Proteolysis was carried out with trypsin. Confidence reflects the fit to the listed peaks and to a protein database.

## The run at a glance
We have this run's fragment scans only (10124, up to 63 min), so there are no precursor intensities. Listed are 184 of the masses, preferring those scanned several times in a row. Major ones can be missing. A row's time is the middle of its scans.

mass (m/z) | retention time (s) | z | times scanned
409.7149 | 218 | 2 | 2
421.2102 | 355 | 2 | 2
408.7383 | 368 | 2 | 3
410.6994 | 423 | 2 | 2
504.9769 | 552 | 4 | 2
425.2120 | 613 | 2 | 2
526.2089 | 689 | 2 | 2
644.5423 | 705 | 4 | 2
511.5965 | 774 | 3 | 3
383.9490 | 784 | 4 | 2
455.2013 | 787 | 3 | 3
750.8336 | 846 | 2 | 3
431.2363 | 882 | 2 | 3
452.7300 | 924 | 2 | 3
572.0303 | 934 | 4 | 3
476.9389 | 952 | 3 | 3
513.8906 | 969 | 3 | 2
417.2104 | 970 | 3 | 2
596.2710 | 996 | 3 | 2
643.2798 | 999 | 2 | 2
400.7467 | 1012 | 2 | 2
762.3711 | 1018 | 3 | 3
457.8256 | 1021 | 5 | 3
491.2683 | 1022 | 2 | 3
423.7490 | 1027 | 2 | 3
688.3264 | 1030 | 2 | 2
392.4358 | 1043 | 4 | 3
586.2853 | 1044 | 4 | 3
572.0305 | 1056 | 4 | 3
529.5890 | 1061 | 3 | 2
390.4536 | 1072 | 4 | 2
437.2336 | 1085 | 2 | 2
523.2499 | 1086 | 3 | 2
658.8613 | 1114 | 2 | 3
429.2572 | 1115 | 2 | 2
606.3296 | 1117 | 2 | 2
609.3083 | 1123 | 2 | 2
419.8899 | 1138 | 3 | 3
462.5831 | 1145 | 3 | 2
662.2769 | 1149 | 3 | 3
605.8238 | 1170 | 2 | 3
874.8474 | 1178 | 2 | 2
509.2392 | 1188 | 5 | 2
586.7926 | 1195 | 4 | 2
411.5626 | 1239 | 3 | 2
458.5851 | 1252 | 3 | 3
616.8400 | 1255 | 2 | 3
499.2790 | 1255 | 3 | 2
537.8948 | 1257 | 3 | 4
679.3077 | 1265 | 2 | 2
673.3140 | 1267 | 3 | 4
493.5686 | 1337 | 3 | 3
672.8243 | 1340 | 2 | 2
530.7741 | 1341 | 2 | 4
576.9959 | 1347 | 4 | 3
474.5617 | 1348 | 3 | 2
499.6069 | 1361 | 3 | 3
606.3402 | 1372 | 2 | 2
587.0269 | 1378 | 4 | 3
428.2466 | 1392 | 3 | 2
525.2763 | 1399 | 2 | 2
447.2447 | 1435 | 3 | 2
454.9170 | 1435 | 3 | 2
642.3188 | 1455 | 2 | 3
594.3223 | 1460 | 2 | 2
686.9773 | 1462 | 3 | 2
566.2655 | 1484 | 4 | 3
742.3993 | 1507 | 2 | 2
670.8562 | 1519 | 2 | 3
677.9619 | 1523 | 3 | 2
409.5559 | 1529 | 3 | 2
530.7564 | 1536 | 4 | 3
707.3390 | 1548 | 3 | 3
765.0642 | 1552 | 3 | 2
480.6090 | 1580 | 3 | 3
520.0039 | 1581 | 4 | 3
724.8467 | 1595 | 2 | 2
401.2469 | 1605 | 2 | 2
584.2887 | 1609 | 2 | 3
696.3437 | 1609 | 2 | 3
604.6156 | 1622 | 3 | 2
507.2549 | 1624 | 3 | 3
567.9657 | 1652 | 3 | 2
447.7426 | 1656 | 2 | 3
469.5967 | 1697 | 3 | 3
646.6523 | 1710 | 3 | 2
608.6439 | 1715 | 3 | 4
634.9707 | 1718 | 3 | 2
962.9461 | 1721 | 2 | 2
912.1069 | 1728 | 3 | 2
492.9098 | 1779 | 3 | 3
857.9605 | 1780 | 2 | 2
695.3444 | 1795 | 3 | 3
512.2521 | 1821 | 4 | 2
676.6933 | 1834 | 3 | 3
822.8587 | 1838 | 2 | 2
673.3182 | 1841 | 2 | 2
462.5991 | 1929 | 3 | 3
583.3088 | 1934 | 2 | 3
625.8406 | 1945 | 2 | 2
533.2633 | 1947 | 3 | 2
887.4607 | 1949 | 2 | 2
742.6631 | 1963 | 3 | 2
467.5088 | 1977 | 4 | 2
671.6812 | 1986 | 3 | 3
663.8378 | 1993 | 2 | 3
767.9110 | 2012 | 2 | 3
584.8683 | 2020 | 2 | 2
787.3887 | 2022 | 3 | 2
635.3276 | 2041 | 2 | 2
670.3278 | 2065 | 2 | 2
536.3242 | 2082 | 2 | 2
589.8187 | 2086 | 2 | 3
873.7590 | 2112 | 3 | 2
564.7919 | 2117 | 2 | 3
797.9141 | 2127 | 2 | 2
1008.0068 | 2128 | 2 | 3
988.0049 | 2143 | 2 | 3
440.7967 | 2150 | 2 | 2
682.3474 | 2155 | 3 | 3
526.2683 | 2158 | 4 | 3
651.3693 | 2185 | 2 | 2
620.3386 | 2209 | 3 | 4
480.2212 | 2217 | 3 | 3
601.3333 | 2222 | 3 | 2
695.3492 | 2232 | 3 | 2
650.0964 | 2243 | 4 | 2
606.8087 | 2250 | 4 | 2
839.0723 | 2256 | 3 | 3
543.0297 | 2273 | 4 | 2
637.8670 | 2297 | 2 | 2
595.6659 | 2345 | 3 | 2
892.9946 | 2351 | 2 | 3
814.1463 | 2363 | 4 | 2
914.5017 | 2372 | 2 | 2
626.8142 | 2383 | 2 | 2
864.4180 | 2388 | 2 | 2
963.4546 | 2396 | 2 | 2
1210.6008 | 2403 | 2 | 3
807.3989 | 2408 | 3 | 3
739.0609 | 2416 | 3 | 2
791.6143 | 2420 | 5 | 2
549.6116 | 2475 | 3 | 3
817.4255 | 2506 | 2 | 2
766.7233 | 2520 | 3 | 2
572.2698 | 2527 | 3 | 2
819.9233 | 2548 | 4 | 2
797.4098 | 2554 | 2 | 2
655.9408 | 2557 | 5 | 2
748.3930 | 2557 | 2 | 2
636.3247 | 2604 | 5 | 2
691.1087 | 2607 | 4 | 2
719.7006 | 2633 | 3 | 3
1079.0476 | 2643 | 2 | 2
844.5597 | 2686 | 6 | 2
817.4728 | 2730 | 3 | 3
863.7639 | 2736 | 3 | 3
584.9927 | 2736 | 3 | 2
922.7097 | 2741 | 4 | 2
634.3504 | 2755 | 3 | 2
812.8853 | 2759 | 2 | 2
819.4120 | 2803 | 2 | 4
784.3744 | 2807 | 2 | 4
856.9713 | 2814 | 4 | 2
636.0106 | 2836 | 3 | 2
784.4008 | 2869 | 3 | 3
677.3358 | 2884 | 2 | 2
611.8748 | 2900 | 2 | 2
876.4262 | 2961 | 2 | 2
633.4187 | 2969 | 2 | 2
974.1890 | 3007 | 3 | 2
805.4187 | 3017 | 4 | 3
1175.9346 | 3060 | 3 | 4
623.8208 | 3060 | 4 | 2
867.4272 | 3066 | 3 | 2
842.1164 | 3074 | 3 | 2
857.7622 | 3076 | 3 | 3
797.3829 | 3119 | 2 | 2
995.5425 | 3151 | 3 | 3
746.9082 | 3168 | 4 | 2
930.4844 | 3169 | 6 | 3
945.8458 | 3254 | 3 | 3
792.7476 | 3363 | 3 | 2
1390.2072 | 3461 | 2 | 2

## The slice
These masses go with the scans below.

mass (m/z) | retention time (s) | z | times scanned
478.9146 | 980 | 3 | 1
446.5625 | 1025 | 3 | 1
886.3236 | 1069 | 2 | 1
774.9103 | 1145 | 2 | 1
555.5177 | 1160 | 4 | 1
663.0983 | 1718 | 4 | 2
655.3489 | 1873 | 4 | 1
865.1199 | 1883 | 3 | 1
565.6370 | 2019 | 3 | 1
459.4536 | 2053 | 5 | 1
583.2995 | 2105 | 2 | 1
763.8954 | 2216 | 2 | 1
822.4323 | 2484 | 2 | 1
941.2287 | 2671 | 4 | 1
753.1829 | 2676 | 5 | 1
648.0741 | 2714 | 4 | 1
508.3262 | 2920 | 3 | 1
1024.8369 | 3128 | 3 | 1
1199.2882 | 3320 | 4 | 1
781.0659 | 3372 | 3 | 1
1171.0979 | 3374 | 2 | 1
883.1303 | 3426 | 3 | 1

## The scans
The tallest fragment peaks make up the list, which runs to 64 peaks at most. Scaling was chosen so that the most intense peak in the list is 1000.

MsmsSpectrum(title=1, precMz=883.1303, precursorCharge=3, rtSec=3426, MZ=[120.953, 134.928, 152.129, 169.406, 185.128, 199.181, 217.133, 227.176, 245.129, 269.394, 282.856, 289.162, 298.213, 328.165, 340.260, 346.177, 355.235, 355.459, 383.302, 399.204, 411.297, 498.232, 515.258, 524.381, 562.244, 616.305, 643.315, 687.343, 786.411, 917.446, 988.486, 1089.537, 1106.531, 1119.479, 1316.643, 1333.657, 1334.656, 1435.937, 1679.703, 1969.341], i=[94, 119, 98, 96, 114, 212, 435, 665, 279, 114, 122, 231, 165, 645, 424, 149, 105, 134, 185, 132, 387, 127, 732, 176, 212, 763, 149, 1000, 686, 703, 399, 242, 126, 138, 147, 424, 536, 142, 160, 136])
Matches:
- ILLAIGGWNFGTAPFTAMVATPENR (almost certain)
Interpreted peaks:
289.162  y2
515.258  y4
616.305  y5
687.343  y6
786.411  y7
917.446  y8
988.486  y9
1089.537  y10
1333.657  y12
227.176  b2
340.260  b3
411.297  b4
524.381  b5
498.232  y4-NH3
1316.643  y12-NH3
199.181  a2
383.302  a4
185.128  internal LA
217.133  internal PF-CO
245.129  internal PF
298.213  internal LLA
328.165  internal PFT-H2O
346.177  internal PFT
355.235  internal LAIG
1334.656  y12 isotope

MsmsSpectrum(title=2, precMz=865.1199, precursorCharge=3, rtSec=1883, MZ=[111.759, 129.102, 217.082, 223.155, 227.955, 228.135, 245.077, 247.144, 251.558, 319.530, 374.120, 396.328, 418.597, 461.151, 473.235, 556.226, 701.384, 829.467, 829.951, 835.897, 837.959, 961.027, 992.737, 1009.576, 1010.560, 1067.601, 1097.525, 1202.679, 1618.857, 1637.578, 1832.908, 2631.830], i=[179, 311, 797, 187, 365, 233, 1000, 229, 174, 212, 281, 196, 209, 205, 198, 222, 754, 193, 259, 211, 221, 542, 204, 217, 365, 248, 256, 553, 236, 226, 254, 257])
Matches:
- N[Deamidated]EESLVFVQTDKPIYKPEQTVK (highly likely)
Interpreted peaks:
701.384  y6
1202.679  y10
837.959  y14^2
961.027  y16^2
1010.560  y17^2
245.077  b2
374.120  b3
461.151  b4
129.102  y1-H2O
556.226  b5-H2O
217.082  a2
228.135  internal VQ
247.144  internal VF
473.235  internal QTDK

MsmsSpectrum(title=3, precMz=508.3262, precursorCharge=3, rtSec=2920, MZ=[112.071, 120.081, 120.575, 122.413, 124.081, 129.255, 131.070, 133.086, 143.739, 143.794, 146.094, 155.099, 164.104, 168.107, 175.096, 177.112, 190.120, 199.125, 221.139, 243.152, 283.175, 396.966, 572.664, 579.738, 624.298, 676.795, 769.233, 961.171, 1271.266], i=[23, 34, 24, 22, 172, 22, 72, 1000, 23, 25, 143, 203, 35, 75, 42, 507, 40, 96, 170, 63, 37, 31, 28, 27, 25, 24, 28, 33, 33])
Matches: none found

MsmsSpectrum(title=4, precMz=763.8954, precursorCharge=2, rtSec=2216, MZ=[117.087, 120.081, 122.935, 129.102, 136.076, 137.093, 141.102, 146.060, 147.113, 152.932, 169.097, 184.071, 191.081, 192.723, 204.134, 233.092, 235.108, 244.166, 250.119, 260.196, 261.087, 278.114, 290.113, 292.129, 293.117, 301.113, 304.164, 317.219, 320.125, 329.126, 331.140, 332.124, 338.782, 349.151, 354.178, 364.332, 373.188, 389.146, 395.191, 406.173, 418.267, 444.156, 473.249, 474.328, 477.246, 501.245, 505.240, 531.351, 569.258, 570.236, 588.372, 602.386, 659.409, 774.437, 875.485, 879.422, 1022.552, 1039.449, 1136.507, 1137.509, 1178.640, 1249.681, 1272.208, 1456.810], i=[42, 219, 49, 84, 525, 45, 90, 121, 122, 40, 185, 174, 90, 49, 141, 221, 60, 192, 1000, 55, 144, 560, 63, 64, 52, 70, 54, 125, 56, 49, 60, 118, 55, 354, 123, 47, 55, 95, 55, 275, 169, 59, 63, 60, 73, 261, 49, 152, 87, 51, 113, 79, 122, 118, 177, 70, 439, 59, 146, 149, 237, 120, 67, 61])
Matches:
- NYAGVFTDAGLTLK[Carbamidomethyl] (less likely)
- NYAGVFTD[Carbamidomethyl]AGLTLK (less likely)
The fragments leave the site open.
Interpreted peaks (first sequence):
204.134  y1
317.219  y2
418.267  y3
531.351  y4
588.372  y5
659.409  y6
774.437  y7
875.485  y8
1022.552  y9
1178.640  y11
1249.681  y12
278.114  b2
349.151  b3
406.173  b4
505.240  b5
261.087  b2-NH3
331.140  b3-H2O
332.124  b3-NH3
389.146  b4-NH3
250.119  a2
477.246  a5
235.108  internal YA
292.129  internal YAG
304.164  internal GVF
120.081  imm. F
136.076  imm. Y

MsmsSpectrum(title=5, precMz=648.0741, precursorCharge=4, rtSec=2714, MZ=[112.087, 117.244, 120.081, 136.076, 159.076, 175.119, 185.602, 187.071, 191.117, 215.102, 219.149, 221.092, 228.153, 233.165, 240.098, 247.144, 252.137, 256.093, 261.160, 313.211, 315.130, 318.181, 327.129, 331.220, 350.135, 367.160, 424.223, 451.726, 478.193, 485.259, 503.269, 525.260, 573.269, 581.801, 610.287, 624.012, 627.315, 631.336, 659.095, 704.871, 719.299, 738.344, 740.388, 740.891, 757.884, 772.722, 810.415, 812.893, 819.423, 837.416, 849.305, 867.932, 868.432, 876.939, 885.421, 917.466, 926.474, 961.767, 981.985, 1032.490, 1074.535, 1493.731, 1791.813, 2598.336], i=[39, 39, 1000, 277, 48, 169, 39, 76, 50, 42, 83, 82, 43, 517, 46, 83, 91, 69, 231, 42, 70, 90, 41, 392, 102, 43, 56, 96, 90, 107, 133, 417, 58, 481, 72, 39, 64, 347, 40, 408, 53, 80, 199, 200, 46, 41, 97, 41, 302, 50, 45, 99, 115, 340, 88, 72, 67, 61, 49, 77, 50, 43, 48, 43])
Matches:
- FLYGEQVDGTAFVIFGVQDGDRR (almost certain)
Interpreted peaks:
175.119  y1
331.220  y2
503.269  y4
252.137  y4^2
451.726  y8^2
525.260  y9^2
581.801  y10^2
631.336  y11^2
704.871  y12^2
740.388  y13^2
819.423  y15^2
876.939  y16^2
926.474  y17^2
261.160  b2
424.223  b3
610.287  b5
738.344  b6
837.416  b7
313.211  y2-H2O
485.259  y4-H2O
885.421  y8-NH3
1032.490  y9-NH3
810.415  y15-H2O^2
867.932  y16-H2O^2
868.432  y16-NH3^2
917.466  y17-H2O^2
981.985  y18-NH3^2
1074.535  y20-H2O^2
233.165  a2
159.076  internal GT
187.071  internal GE
215.102  internal VD
219.149  internal FV-CO
221.092  internal YG
247.144  internal FV
315.130  internal GEQ
318.181  internal AFV
350.135  internal YGE
478.193  internal YGEQ
112.087  imm. R-NH3
120.081  imm. F
136.076  imm. Y
740.891  y13^2 isotope

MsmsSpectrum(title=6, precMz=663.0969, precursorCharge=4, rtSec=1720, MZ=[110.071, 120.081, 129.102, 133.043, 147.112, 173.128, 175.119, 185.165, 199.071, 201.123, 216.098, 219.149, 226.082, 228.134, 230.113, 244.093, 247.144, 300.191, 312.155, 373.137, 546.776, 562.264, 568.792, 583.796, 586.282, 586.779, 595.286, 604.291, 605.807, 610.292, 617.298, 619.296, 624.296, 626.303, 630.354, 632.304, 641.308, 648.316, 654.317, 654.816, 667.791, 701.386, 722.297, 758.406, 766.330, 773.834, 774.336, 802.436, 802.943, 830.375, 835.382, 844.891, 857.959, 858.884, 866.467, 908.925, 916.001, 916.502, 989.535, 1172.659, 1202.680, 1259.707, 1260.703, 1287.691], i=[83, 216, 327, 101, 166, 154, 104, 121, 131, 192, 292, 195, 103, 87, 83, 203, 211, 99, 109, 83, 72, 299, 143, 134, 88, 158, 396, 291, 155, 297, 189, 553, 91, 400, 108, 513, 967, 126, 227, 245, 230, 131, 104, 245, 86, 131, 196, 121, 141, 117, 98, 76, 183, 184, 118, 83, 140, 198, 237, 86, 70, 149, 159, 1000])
Matches:
- NEESLVFVQTDKPIYKPE[Carbamidomethyl]QTVK (less likely)
- NEESLVFVQTDKPIYK[Carbamidomethyl]PEQTVK (less likely)
The fragments leave the site open.
Interpreted peaks (first sequence):
147.112  y1
758.406  y6
1259.707  y10
630.354  y10^2
802.436  y13^2
866.467  y14^2
916.001  y15^2
989.535  y16^2
244.093  b2
373.137  b3
129.102  y1-H2O
857.959  y14-NH3^2
226.082  b2-H2O
654.317  b6-H2O
216.098  a2
300.191  internal SLV
120.081  imm. F
802.943  y13^2 isotope
916.502  y15^2 isotope
1260.703  y10 isotope

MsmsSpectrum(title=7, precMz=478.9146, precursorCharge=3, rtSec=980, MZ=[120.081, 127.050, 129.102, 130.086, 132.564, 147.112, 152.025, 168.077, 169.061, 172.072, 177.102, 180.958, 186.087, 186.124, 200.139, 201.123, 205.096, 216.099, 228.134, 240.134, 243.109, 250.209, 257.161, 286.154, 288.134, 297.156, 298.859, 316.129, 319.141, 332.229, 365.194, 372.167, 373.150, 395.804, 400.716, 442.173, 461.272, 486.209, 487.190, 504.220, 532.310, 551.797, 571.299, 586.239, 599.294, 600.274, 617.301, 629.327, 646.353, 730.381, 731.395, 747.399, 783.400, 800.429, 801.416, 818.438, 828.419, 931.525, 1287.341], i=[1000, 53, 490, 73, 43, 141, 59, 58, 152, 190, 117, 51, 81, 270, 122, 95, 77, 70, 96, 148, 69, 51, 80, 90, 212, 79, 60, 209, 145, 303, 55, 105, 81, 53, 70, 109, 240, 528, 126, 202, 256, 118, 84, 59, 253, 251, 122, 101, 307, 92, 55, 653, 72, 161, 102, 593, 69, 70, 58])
Matches:
- QGFGNIATNAEGKK (almost certain)
Interpreted peaks:
147.112  y1
332.229  y3
461.272  y4
532.310  y5
646.353  y6
747.399  y7
818.438  y8
931.525  y9
551.797  y11^2
186.087  b2
504.220  b5
617.301  b6
129.102  y1-H2O
130.086  y1-NH3
629.327  y6-NH3
730.381  y7-NH3
365.194  y7-H2O^2
800.429  y8-H2O
801.416  y8-NH3
400.716  y8-H2O^2
168.077  b2-H2O
169.061  b2-NH3
316.129  b3-NH3
372.167  b4-H2O
373.150  b4-NH3
486.209  b5-H2O
487.190  b5-NH3
599.294  b6-H2O
600.274  b6-NH3
172.072  internal GN
177.102  internal GF-CO
186.124  internal GK
200.139  internal NI-CO
205.096  internal GF
216.099  internal TN
228.134  internal NI
319.141  internal FGN
120.081  imm. F

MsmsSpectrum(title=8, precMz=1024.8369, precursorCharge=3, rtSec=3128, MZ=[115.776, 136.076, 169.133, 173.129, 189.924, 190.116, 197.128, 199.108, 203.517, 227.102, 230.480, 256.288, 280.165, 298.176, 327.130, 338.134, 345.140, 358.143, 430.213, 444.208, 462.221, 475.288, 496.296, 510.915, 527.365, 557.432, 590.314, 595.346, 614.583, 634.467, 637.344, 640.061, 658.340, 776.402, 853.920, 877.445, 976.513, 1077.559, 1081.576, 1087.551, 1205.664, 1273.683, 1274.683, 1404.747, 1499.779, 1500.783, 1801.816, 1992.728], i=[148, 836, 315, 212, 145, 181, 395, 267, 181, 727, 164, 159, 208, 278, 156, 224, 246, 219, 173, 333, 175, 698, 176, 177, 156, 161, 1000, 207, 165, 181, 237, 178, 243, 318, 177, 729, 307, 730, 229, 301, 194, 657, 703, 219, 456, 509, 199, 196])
Matches:
- SSSTVTLGC[Carbamidomethyl]LVSSYMPEPVTVTWN[Deamidated]SGALK (highly likely)
Interpreted peaks:
475.288  y5
590.314  y6
776.402  y7
877.445  y8
976.513  y9
1077.559  y10
1273.683  y12
637.344  y12^2
1499.779  y14
462.221  b5
345.140  b4-H2O
444.208  b5-H2O
658.340  b7-H2O
1087.551  b11-H2O
169.133  internal PV-CO
197.128  internal PV
199.108  internal PE-CO
227.102  internal PE
280.165  internal PVT-H2O
298.176  internal PVT
338.134  internal SSY
358.143  internal MPE
430.213  internal GC[Carbamidomethyl]LV
136.076  imm. Y
1274.683  y12 isotope
1500.783  y14 isotope

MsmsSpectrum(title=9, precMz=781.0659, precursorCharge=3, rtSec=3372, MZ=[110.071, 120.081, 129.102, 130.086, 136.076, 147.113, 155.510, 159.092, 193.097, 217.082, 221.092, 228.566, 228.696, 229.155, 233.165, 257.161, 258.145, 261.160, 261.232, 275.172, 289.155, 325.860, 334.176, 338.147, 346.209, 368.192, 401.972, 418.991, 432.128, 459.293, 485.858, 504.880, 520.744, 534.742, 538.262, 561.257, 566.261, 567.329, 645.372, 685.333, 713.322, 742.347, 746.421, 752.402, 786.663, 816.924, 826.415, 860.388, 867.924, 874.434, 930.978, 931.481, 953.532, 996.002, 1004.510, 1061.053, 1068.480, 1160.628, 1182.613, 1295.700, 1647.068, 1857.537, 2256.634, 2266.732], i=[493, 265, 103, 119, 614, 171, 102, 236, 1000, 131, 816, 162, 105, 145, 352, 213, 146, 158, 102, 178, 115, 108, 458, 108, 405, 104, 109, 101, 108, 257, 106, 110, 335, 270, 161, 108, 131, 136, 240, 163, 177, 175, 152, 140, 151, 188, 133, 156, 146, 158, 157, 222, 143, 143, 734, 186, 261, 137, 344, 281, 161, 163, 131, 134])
Matches:
- GYIFIDEAHITEALTWLAQK with a sodium ion in place of a proton (+21.982 Da); the site is not settled (highly likely)
Interpreted peaks:
147.113  y1
275.172  y2
346.209  y3
459.293  y4
645.372  y5
746.421  y6
1182.613  y10
1295.700  y11
752.402  y13^2
816.924  y14^2
874.434  y15^2
930.978  y16^2
1004.510  y17^2
1061.053  y18^2
221.092  b2
334.176  b3
129.102  y1-H2O
130.086  y1-NH3
257.161  y2-H2O
258.145  y2-NH3
996.002  y17-NH3^2
193.097  a2
233.165  internal IF-CO
261.160  internal IF
338.147  internal EAH
110.071  imm. H
120.081  imm. F
136.076  imm. Y
159.092  imm. W
931.481  y16^2 isotope

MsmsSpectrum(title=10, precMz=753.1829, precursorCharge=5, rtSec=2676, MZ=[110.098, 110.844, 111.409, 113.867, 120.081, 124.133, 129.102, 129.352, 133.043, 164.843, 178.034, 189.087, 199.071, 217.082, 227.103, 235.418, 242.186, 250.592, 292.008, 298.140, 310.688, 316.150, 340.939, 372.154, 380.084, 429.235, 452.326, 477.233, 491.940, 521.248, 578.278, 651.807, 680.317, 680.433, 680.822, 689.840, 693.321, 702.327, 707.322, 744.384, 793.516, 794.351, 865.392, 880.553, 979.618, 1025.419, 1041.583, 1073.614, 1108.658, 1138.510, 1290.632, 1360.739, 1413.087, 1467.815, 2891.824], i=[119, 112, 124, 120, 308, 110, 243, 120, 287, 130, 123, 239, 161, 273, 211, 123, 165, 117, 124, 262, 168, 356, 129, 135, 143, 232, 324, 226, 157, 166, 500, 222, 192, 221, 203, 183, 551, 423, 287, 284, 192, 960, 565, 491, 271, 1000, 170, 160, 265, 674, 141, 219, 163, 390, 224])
Matches:
- DTVIKPLLVEPEGIEREETFNTLLC[Carbamidomethyl]ASETGGSEK (highly likely)
Interpreted peaks:
477.233  y5
578.278  y6
707.322  y7
794.351  y8
865.392  y9
1025.419  y10
1138.510  y11
217.082  b2
316.150  b3
429.235  b4
880.553  b8
979.618  b9
1108.658  b10
129.102  y1-H2O
199.071  b2-H2O
298.140  b3-H2O
1360.739  b24-NH3^2
189.087  a2
227.103  internal EP
242.186  internal IK
452.326  internal IKPL
120.081  imm. F
133.043  imm. C(cam)

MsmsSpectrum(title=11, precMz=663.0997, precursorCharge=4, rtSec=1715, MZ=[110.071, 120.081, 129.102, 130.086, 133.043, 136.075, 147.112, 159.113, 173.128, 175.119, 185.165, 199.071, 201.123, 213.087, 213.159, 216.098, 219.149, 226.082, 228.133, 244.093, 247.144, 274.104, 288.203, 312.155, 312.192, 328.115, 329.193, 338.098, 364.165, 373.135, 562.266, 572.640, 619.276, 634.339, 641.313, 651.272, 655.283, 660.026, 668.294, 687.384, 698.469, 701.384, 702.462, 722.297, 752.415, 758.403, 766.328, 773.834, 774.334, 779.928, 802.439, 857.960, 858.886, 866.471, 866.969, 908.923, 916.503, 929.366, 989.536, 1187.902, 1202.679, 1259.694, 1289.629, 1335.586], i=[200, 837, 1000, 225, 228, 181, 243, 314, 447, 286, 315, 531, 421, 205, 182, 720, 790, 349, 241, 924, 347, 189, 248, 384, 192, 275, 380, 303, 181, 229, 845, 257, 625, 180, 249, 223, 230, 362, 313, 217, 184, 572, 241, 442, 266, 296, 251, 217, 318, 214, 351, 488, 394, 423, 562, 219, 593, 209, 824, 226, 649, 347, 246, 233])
Matches:
- NEESLVFVQTD[Carbamidomethyl]KPIYKPEQTVK (less likely)
- NEESLVFVQTDK[Carbamidomethyl]PIYKPEQTVK (less likely)
- NEESLVFVQTDKPIYK[Carbamidomethyl]PEQTVK (less likely)
The fragments leave the site open.
Interpreted peaks (first sequence):
147.112  y1
701.384  y6
1202.679  y10
802.439  y13^2
866.471  y14^2
989.536  y16^2
660.026  y16^3
244.093  b2
373.135  b3
129.102  y1-H2O
130.086  y1-NH3
857.960  y14-NH3^2
226.082  b2-H2O
216.098  a2
120.081  imm. F
136.075  imm. Y
866.969  y14^2 isotope

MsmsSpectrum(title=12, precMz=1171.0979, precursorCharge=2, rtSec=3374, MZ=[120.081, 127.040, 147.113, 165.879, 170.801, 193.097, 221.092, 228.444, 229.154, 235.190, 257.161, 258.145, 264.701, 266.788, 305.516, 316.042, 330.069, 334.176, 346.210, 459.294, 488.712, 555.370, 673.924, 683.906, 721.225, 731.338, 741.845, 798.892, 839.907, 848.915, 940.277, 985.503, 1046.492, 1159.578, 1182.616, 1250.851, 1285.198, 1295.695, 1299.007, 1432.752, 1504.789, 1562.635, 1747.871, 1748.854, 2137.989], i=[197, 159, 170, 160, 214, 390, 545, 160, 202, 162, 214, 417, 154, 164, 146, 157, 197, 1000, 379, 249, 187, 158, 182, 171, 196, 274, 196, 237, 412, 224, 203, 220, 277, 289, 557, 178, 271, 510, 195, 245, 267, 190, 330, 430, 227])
The same neutral mass as scan 9, in a different charge state and at about the same time. Shared peaks include scan 9's b2, b3, y1, y3, y4, y10 and y11.
Matches:
- GYIFIDEAHITEALTWLAQK with a sodium ion in place of a proton (+21.982 Da); the site is not settled (highly likely)
Interpreted peaks:
147.113  y1
346.210  y3
459.294  y4
1182.616  y10
1295.695  y11
1432.752  y12
1747.871  y15
221.092  b2
334.176  b3
1046.492  b9
1159.578  b10
741.845  b13^2
848.915  b15^2
257.161  y2-H2O
258.145  y2-NH3
839.907  b15-H2O^2
193.097  a2
120.081  imm. F

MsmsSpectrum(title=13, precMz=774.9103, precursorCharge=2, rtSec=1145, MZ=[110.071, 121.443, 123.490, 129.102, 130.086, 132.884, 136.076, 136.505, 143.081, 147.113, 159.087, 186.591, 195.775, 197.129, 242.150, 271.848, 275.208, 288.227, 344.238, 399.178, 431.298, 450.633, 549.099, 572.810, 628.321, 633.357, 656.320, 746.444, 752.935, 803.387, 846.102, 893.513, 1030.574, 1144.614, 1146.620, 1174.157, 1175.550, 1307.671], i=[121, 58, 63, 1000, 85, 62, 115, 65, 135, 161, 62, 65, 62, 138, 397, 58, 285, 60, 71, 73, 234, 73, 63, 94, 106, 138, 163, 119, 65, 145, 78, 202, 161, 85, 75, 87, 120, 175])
Matches:
- AAVYNHFISDGVKK (almost certain)
Interpreted peaks:
147.113  y1
275.208  y2
431.298  y4
633.357  y6
746.444  y7
893.513  y8
1030.574  y9
1144.614  y10
572.810  y10^2
1307.671  y11
143.081  b2
242.150  b3
656.320  b6
803.387  b7
1175.550  b11
129.102  y1-H2O
130.086  y1-NH3
628.321  a6
399.178  internal NHF
110.071  imm. H
136.076  imm. Y

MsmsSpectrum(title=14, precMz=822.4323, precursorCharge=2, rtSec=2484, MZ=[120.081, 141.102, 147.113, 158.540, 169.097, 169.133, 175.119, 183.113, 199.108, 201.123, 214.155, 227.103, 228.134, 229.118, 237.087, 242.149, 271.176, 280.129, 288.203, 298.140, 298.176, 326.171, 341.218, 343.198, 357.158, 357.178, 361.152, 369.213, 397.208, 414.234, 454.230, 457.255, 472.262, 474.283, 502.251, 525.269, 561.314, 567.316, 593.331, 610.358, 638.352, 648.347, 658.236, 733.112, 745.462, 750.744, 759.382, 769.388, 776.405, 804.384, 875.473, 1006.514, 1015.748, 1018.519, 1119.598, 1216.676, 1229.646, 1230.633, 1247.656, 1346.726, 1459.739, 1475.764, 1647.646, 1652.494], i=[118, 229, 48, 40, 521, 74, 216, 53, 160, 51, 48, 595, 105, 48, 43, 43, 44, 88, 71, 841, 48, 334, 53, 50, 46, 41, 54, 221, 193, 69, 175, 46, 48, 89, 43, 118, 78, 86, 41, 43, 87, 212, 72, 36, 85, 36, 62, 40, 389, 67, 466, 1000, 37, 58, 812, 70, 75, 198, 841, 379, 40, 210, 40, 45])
Matches:
- APEVQLMVQSSWLR (almost certain)
Interpreted peaks:
175.119  y1
288.203  y2
474.283  y3
561.314  y4
648.347  y5
776.405  y6
875.473  y7
1006.514  y8
1119.598  y9
1247.656  y10
1346.726  y11
1475.764  y12
169.097  b2
298.140  b3
397.208  b4
525.269  b5
638.352  b6
769.388  b7
271.176  y2-NH3
457.255  y3-NH3
759.382  y6-NH3
1229.646  y10-H2O
1230.633  y10-NH3
280.129  b3-H2O
141.102  a2
369.213  a4
610.358  a6
199.108  internal PE-CO
201.123  internal EV-CO
214.155  internal QL-CO
227.103  internal PE
228.134  internal VQ
229.118  internal EV
242.149  internal QL
326.171  internal PEV
341.218  internal VQL
357.178  internal EVQ
361.152  internal SSW
454.230  internal PEVQ
472.262  internal VQLM
567.316  internal PEVQL

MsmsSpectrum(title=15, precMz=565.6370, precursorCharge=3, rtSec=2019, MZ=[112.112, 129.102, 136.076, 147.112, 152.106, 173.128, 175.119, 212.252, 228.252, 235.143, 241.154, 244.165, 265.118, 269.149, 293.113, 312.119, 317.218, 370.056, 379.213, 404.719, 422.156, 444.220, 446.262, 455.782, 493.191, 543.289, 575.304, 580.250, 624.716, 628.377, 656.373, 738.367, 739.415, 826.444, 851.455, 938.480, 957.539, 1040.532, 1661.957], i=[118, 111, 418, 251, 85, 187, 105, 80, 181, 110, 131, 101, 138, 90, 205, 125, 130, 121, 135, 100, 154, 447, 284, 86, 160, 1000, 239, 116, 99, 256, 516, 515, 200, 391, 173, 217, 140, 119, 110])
Matches:
- [Carbamidomethyl]-RTEVLTSLYEEAVK (about even)
- RTE[Carbamidomethyl]VLTSLYEEAVK (less likely)
The fragments leave the site open.
Interpreted peaks (first sequence):
147.112  y1
317.218  y3
446.262  y4
575.304  y5
738.367  y6
851.455  y7
938.480  y8
444.220  b3
543.289  b4
656.373  b5
379.213  b6^2
957.539  b8
129.102  y1-H2O
739.415  b6-H2O
826.444  b7-H2O
628.377  a5
265.118  internal YE-CO
293.113  internal YE
422.156  internal YEE
493.191  internal YEEA
136.076  imm. Y

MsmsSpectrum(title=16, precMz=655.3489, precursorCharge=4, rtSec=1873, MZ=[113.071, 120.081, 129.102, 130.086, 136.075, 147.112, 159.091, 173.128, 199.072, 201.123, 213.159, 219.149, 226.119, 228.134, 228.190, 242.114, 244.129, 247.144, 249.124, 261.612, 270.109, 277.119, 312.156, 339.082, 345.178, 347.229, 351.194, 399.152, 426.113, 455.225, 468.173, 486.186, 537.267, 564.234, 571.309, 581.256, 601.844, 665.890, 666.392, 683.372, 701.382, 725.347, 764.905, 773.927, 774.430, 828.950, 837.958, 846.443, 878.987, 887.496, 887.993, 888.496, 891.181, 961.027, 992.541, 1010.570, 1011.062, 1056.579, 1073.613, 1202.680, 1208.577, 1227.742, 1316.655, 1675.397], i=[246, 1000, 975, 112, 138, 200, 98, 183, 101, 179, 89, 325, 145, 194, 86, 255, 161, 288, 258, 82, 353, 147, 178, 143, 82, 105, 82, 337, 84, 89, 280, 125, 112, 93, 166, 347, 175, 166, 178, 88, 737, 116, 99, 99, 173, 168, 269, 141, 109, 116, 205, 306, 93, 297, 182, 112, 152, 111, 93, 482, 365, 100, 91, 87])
Against scan 2, the neutral mass is about 25.03 Da heavier. The peaks in common include scan 2's y6, y10, y14^2, y16^2 and y17^2. Shifted by that mass: scan 2's b2 to 270.109, b3 to 399.152, b4 to 486.186.
Matches:
- [Delta:H(2)C(2)]-NEESLVFVQTDKPIYKPEQTVK (highly likely)
Interpreted peaks:
147.112  y1
347.229  y3
701.382  y6
351.194  y6^2
992.541  y8
1202.680  y10
601.844  y10^2
665.890  y11^2
773.927  y13^2
837.958  y14^2
887.496  y15^2
961.027  y16^2
1010.570  y17^2
270.109  b2
399.152  b3
486.186  b4
129.102  y1-H2O
130.086  y1-NH3
683.372  y6-H2O
828.950  y14-H2O^2
878.987  y15-NH3^2
468.173  b4-H2O
581.256  b5-H2O
113.071  a1
242.114  a2
173.128  internal SL-CO
201.123  internal SL
213.159  internal LV
219.149  internal VF-CO
228.134  internal VQ
244.129  internal DK
247.144  internal VF
345.178  internal TDK
120.081  imm. F
136.075  imm. Y
666.392  y11^2 isotope
774.430  y13^2 isotope
887.993  y15^2 isotope
888.496  y15^2 2nd isotope

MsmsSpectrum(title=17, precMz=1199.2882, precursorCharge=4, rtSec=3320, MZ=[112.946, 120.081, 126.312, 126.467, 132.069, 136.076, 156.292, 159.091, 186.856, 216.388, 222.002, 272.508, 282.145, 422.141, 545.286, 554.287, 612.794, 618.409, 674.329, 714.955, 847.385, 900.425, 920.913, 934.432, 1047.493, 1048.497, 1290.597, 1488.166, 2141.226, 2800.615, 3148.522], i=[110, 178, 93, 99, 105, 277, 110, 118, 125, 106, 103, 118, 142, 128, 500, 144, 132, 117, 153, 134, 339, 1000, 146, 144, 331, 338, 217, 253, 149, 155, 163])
Matches:
- VNQQFLYNC[Carbamidomethyl]DQYFVPPSLYSSDYLTC[Carbamidomethyl]TAEGWFPEEPC[Carbamidomethyl]LR (about even)
Interpreted peaks:
545.286  y4
674.329  y5
900.425  y7
1047.493  y8
1290.597  y10
1488.166  y25^2
282.145  internal PPS
120.081  imm. F
136.076  imm. Y
159.091  imm. W
1048.497  y8 isotope

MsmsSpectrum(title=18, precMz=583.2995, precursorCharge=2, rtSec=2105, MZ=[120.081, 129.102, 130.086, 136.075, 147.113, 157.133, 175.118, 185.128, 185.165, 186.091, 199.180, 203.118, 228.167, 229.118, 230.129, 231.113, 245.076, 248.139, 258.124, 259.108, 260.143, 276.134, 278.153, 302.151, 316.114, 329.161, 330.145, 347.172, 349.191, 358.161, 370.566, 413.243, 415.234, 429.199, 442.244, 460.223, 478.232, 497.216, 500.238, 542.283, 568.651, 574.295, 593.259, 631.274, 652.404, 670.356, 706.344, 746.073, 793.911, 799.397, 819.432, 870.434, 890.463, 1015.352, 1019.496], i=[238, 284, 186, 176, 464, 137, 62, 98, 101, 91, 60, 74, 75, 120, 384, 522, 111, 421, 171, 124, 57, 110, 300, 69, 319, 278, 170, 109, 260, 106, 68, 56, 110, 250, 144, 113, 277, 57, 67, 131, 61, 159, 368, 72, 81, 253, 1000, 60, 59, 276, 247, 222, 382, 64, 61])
Matches:
- QFAILDEAMK (almost certain)
Interpreted peaks:
147.113  y1
278.153  y2
349.191  y3
478.232  y4
593.259  y5
706.344  y6
819.432  y7
890.463  y8
276.134  b2
347.172  b3
1019.496  b9
129.102  y1-H2O
130.086  y1-NH3
260.143  y2-H2O
460.223  y4-H2O
258.124  b2-H2O
259.108  b2-NH3
329.161  b3-H2O
330.145  b3-NH3
442.244  b4-H2O
670.356  b6-H2O
799.397  b7-H2O
870.434  b8-H2O
248.139  a2
574.295  precursor-H2O^2
157.133  internal AI-CO
185.128  internal AI
229.118  internal LD
245.076  internal DE
316.114  internal DEA
358.161  internal LDE
413.243  internal AILD
429.199  internal LDEA
120.081  imm. F

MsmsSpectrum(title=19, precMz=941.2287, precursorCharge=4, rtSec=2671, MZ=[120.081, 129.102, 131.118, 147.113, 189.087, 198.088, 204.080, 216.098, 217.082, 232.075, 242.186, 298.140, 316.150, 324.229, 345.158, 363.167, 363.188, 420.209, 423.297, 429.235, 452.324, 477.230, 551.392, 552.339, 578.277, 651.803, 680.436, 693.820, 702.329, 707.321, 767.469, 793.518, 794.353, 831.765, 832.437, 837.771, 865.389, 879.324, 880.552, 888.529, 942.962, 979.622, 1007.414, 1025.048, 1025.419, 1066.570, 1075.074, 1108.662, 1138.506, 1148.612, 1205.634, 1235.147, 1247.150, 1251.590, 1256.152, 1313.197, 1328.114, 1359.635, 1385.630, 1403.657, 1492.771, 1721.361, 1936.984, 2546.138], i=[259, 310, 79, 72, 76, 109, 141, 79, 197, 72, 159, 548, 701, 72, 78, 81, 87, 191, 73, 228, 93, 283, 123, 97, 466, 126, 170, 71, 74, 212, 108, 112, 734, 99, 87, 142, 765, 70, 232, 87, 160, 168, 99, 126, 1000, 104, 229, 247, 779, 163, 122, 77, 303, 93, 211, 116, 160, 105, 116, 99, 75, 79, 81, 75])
Same neutral mass as scan 10, at another charge and at about the same time. The peaks in common include that scan's b10, y5, y6, y7, y8, y9, y10 and y11.
Matches:
- DTVIKPLLVEPEGIEREETFNTLLC[Carbamidomethyl]ASETGGSEK (almost certain)
Interpreted peaks:
147.113  y1
363.188  y3
420.209  y4
477.230  y5
578.277  y6
707.321  y7
794.353  y8
865.389  y9
1025.419  y10
1138.506  y11
1251.590  y12
217.082  b2
316.150  b3
429.235  b4
767.469  b7
880.552  b8
979.622  b9
1108.662  b10
1075.074  b19^2
1148.612  b20^2
1205.634  b21^2
1256.152  b22^2
837.771  b22^3
129.102  y1-H2O
345.158  y7-H2O^2
1007.414  y10-H2O
298.140  b3-H2O
1066.570  b19-NH3^2
1247.150  b22-H2O^2
189.087  a2
198.088  internal NT-H2O
204.080  internal C[Carbamidomethyl]A-CO
216.098  internal NT
232.075  internal C[Carbamidomethyl]A
242.186  internal IK
324.229  internal PLL
363.167  internal TFN
423.297  internal PLLV
452.324  internal IKPL
552.339  internal PLLVE
120.081  imm. F

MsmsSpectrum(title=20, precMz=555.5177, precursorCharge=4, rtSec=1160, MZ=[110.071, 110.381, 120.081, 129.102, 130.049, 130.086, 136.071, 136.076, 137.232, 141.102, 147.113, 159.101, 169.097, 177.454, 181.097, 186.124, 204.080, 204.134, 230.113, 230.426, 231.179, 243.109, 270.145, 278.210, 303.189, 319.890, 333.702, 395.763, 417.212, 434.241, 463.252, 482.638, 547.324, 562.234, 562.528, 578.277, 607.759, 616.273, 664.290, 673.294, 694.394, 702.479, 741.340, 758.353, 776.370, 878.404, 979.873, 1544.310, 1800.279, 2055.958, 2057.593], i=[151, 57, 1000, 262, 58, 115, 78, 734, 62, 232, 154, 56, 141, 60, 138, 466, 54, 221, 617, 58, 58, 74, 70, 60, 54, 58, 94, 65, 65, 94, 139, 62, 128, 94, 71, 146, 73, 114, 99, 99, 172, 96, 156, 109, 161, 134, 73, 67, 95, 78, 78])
Matches:
- [Carbamidomethyl]-FTKIFYNQQNHYDGTTGK (more likely than not)
Interpreted peaks:
147.113  y1
204.134  y2
463.252  y5
578.277  y6
741.340  y7
878.404  y8
434.241  b3
547.324  b4
694.394  b5
129.102  y1-H2O
130.086  y1-NH3
186.124  y2-H2O
616.273  y11-NH3^2
673.294  y12-NH3^2
417.212  b3-NH3
243.109  internal NQ
110.071  imm. H
120.081  imm. F
136.076  imm. Y

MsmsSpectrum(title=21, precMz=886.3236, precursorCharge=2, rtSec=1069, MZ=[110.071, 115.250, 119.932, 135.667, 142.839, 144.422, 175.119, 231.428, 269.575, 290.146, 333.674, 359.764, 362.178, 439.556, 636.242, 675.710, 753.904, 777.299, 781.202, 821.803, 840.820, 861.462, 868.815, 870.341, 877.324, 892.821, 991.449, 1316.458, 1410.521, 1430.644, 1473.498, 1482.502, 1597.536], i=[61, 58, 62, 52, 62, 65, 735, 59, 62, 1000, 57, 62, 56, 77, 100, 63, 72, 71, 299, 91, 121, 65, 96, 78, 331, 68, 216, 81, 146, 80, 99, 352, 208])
Matches: no confident match

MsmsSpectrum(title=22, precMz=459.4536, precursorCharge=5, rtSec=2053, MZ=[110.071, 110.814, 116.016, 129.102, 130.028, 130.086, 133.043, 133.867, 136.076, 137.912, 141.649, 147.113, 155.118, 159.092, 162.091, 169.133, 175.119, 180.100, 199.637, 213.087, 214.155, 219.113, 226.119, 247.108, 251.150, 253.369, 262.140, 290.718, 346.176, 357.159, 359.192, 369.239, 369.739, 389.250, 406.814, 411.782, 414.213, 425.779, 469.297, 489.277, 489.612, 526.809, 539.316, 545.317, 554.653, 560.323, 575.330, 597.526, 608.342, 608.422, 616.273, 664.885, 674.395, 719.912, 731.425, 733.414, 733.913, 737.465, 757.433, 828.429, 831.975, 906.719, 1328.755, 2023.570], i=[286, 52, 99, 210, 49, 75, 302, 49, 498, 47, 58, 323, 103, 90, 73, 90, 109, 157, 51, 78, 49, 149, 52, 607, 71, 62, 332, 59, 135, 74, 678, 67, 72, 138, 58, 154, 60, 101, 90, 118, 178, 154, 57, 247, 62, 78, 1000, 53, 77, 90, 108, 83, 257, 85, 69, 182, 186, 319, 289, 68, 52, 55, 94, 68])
Matches:
- LKRPIELSDYIHPVC[Carbamidomethyl]LPDK (almost certain)
Interpreted peaks:
147.113  y1
262.140  y2
359.192  y3
180.100  y3^2
828.429  y7
608.422  b5
737.465  b6
369.239  b6^2
425.779  b7^2
469.297  b8^2
526.809  b9^2
608.342  b10^2
1328.755  b11
664.885  b11^2
733.414  b12^2
489.277  b12^3
554.653  b14^3
129.102  y1-H2O
130.086  y1-NH3
357.159  internal PVC[Carbamidomethyl]
414.213  internal YIH
110.071  imm. H
133.043  imm. C(cam)
136.076  imm. Y
489.612  b12^3 isotope
733.913  b12^2 isotope

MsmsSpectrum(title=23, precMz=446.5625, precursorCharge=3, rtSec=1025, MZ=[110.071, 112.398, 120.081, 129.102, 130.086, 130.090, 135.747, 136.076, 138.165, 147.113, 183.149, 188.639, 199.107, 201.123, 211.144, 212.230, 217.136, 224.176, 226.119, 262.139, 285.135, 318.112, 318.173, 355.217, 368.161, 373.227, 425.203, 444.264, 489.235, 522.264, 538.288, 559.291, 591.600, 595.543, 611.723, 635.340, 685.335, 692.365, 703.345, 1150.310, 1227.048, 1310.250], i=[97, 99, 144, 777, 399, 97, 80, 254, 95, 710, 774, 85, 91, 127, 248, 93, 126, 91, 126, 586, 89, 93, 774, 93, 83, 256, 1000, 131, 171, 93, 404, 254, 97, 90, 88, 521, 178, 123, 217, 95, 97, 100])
Matches:
- KIMADSGPIYDK (almost certain)
Interpreted peaks:
147.113  y1
262.139  y2
425.203  y3
538.288  y4
635.340  y5
318.173  y5^2
692.365  y6
373.227  b3
444.264  b4
559.291  b5
703.345  b7
129.102  y1-H2O
130.086  y1-NH3
224.176  b2-H2O
355.217  b3-H2O
685.335  b7-H2O
183.149  internal PI-CO
211.144  internal PI
318.112  internal MAD
489.235  internal PIYD
136.076  imm. Y

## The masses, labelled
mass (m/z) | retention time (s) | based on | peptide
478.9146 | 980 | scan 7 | QGFGNIATNAEGKK
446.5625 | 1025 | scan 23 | KIMADSGPIYDK
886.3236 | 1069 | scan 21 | no label
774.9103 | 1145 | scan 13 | AAVYNHFISDGVKK
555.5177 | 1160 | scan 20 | [Carbamidomethyl]-FTKIFYNQQNHYDGTTGK (uncertain)
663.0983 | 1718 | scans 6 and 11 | NEESLVFVQTDKPIYKPE[Carbamidomethyl]QTVK (only a guess)
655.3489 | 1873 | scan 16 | [Delta:H(2)C(2)]-NEESLVFVQTDKPIYKPEQTVK
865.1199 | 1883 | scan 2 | N[Deamidated]EESLVFVQTDKPIYKPEQTVK
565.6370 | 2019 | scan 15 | [Carbamidomethyl]-RTEVLTSLYEEAVK (uncertain)
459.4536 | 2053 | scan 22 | LKRPIELSDYIHPVC[Carbamidomethyl]LPDK
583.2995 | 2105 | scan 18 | QFAILDEAMK
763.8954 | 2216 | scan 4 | NYAGVFTDAGLTLK[Carbamidomethyl] (only a guess)
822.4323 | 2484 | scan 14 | APEVQLMVQSSWLR
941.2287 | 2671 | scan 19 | DTVIKPLLVEPEGIEREETFNTLLC[Carbamidomethyl]ASETGGSEK
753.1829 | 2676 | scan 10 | DTVIKPLLVEPEGIEREETFNTLLC[Carbamidomethyl]ASETGGSEK
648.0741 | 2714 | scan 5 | FLYGEQVDGTAFVIFGVQDGDRR
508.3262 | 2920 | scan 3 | no label
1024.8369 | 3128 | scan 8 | SSSTVTLGC[Carbamidomethyl]LVSSYMPEPVTVTWN[Deamidated]SGALK
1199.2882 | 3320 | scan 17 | VNQQFLYNC[Carbamidomethyl]DQYFVPPSLYSSDYLTC[Carbamidomethyl]TAEGWFPEEPC[Carbamidomethyl]LR (uncertain)
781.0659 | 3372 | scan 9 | GYIFIDEAHITEALTWLAQK + a sodium ion in place of a proton (+21.982 Da) (site open)
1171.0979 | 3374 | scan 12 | GYIFIDEAHITEALTWLAQK, carrying a sodium ion in place of a proton (+21.982 Da) at an undetermined site
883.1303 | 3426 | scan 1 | ILLAIGGWNFGTAPFTAMVATPENR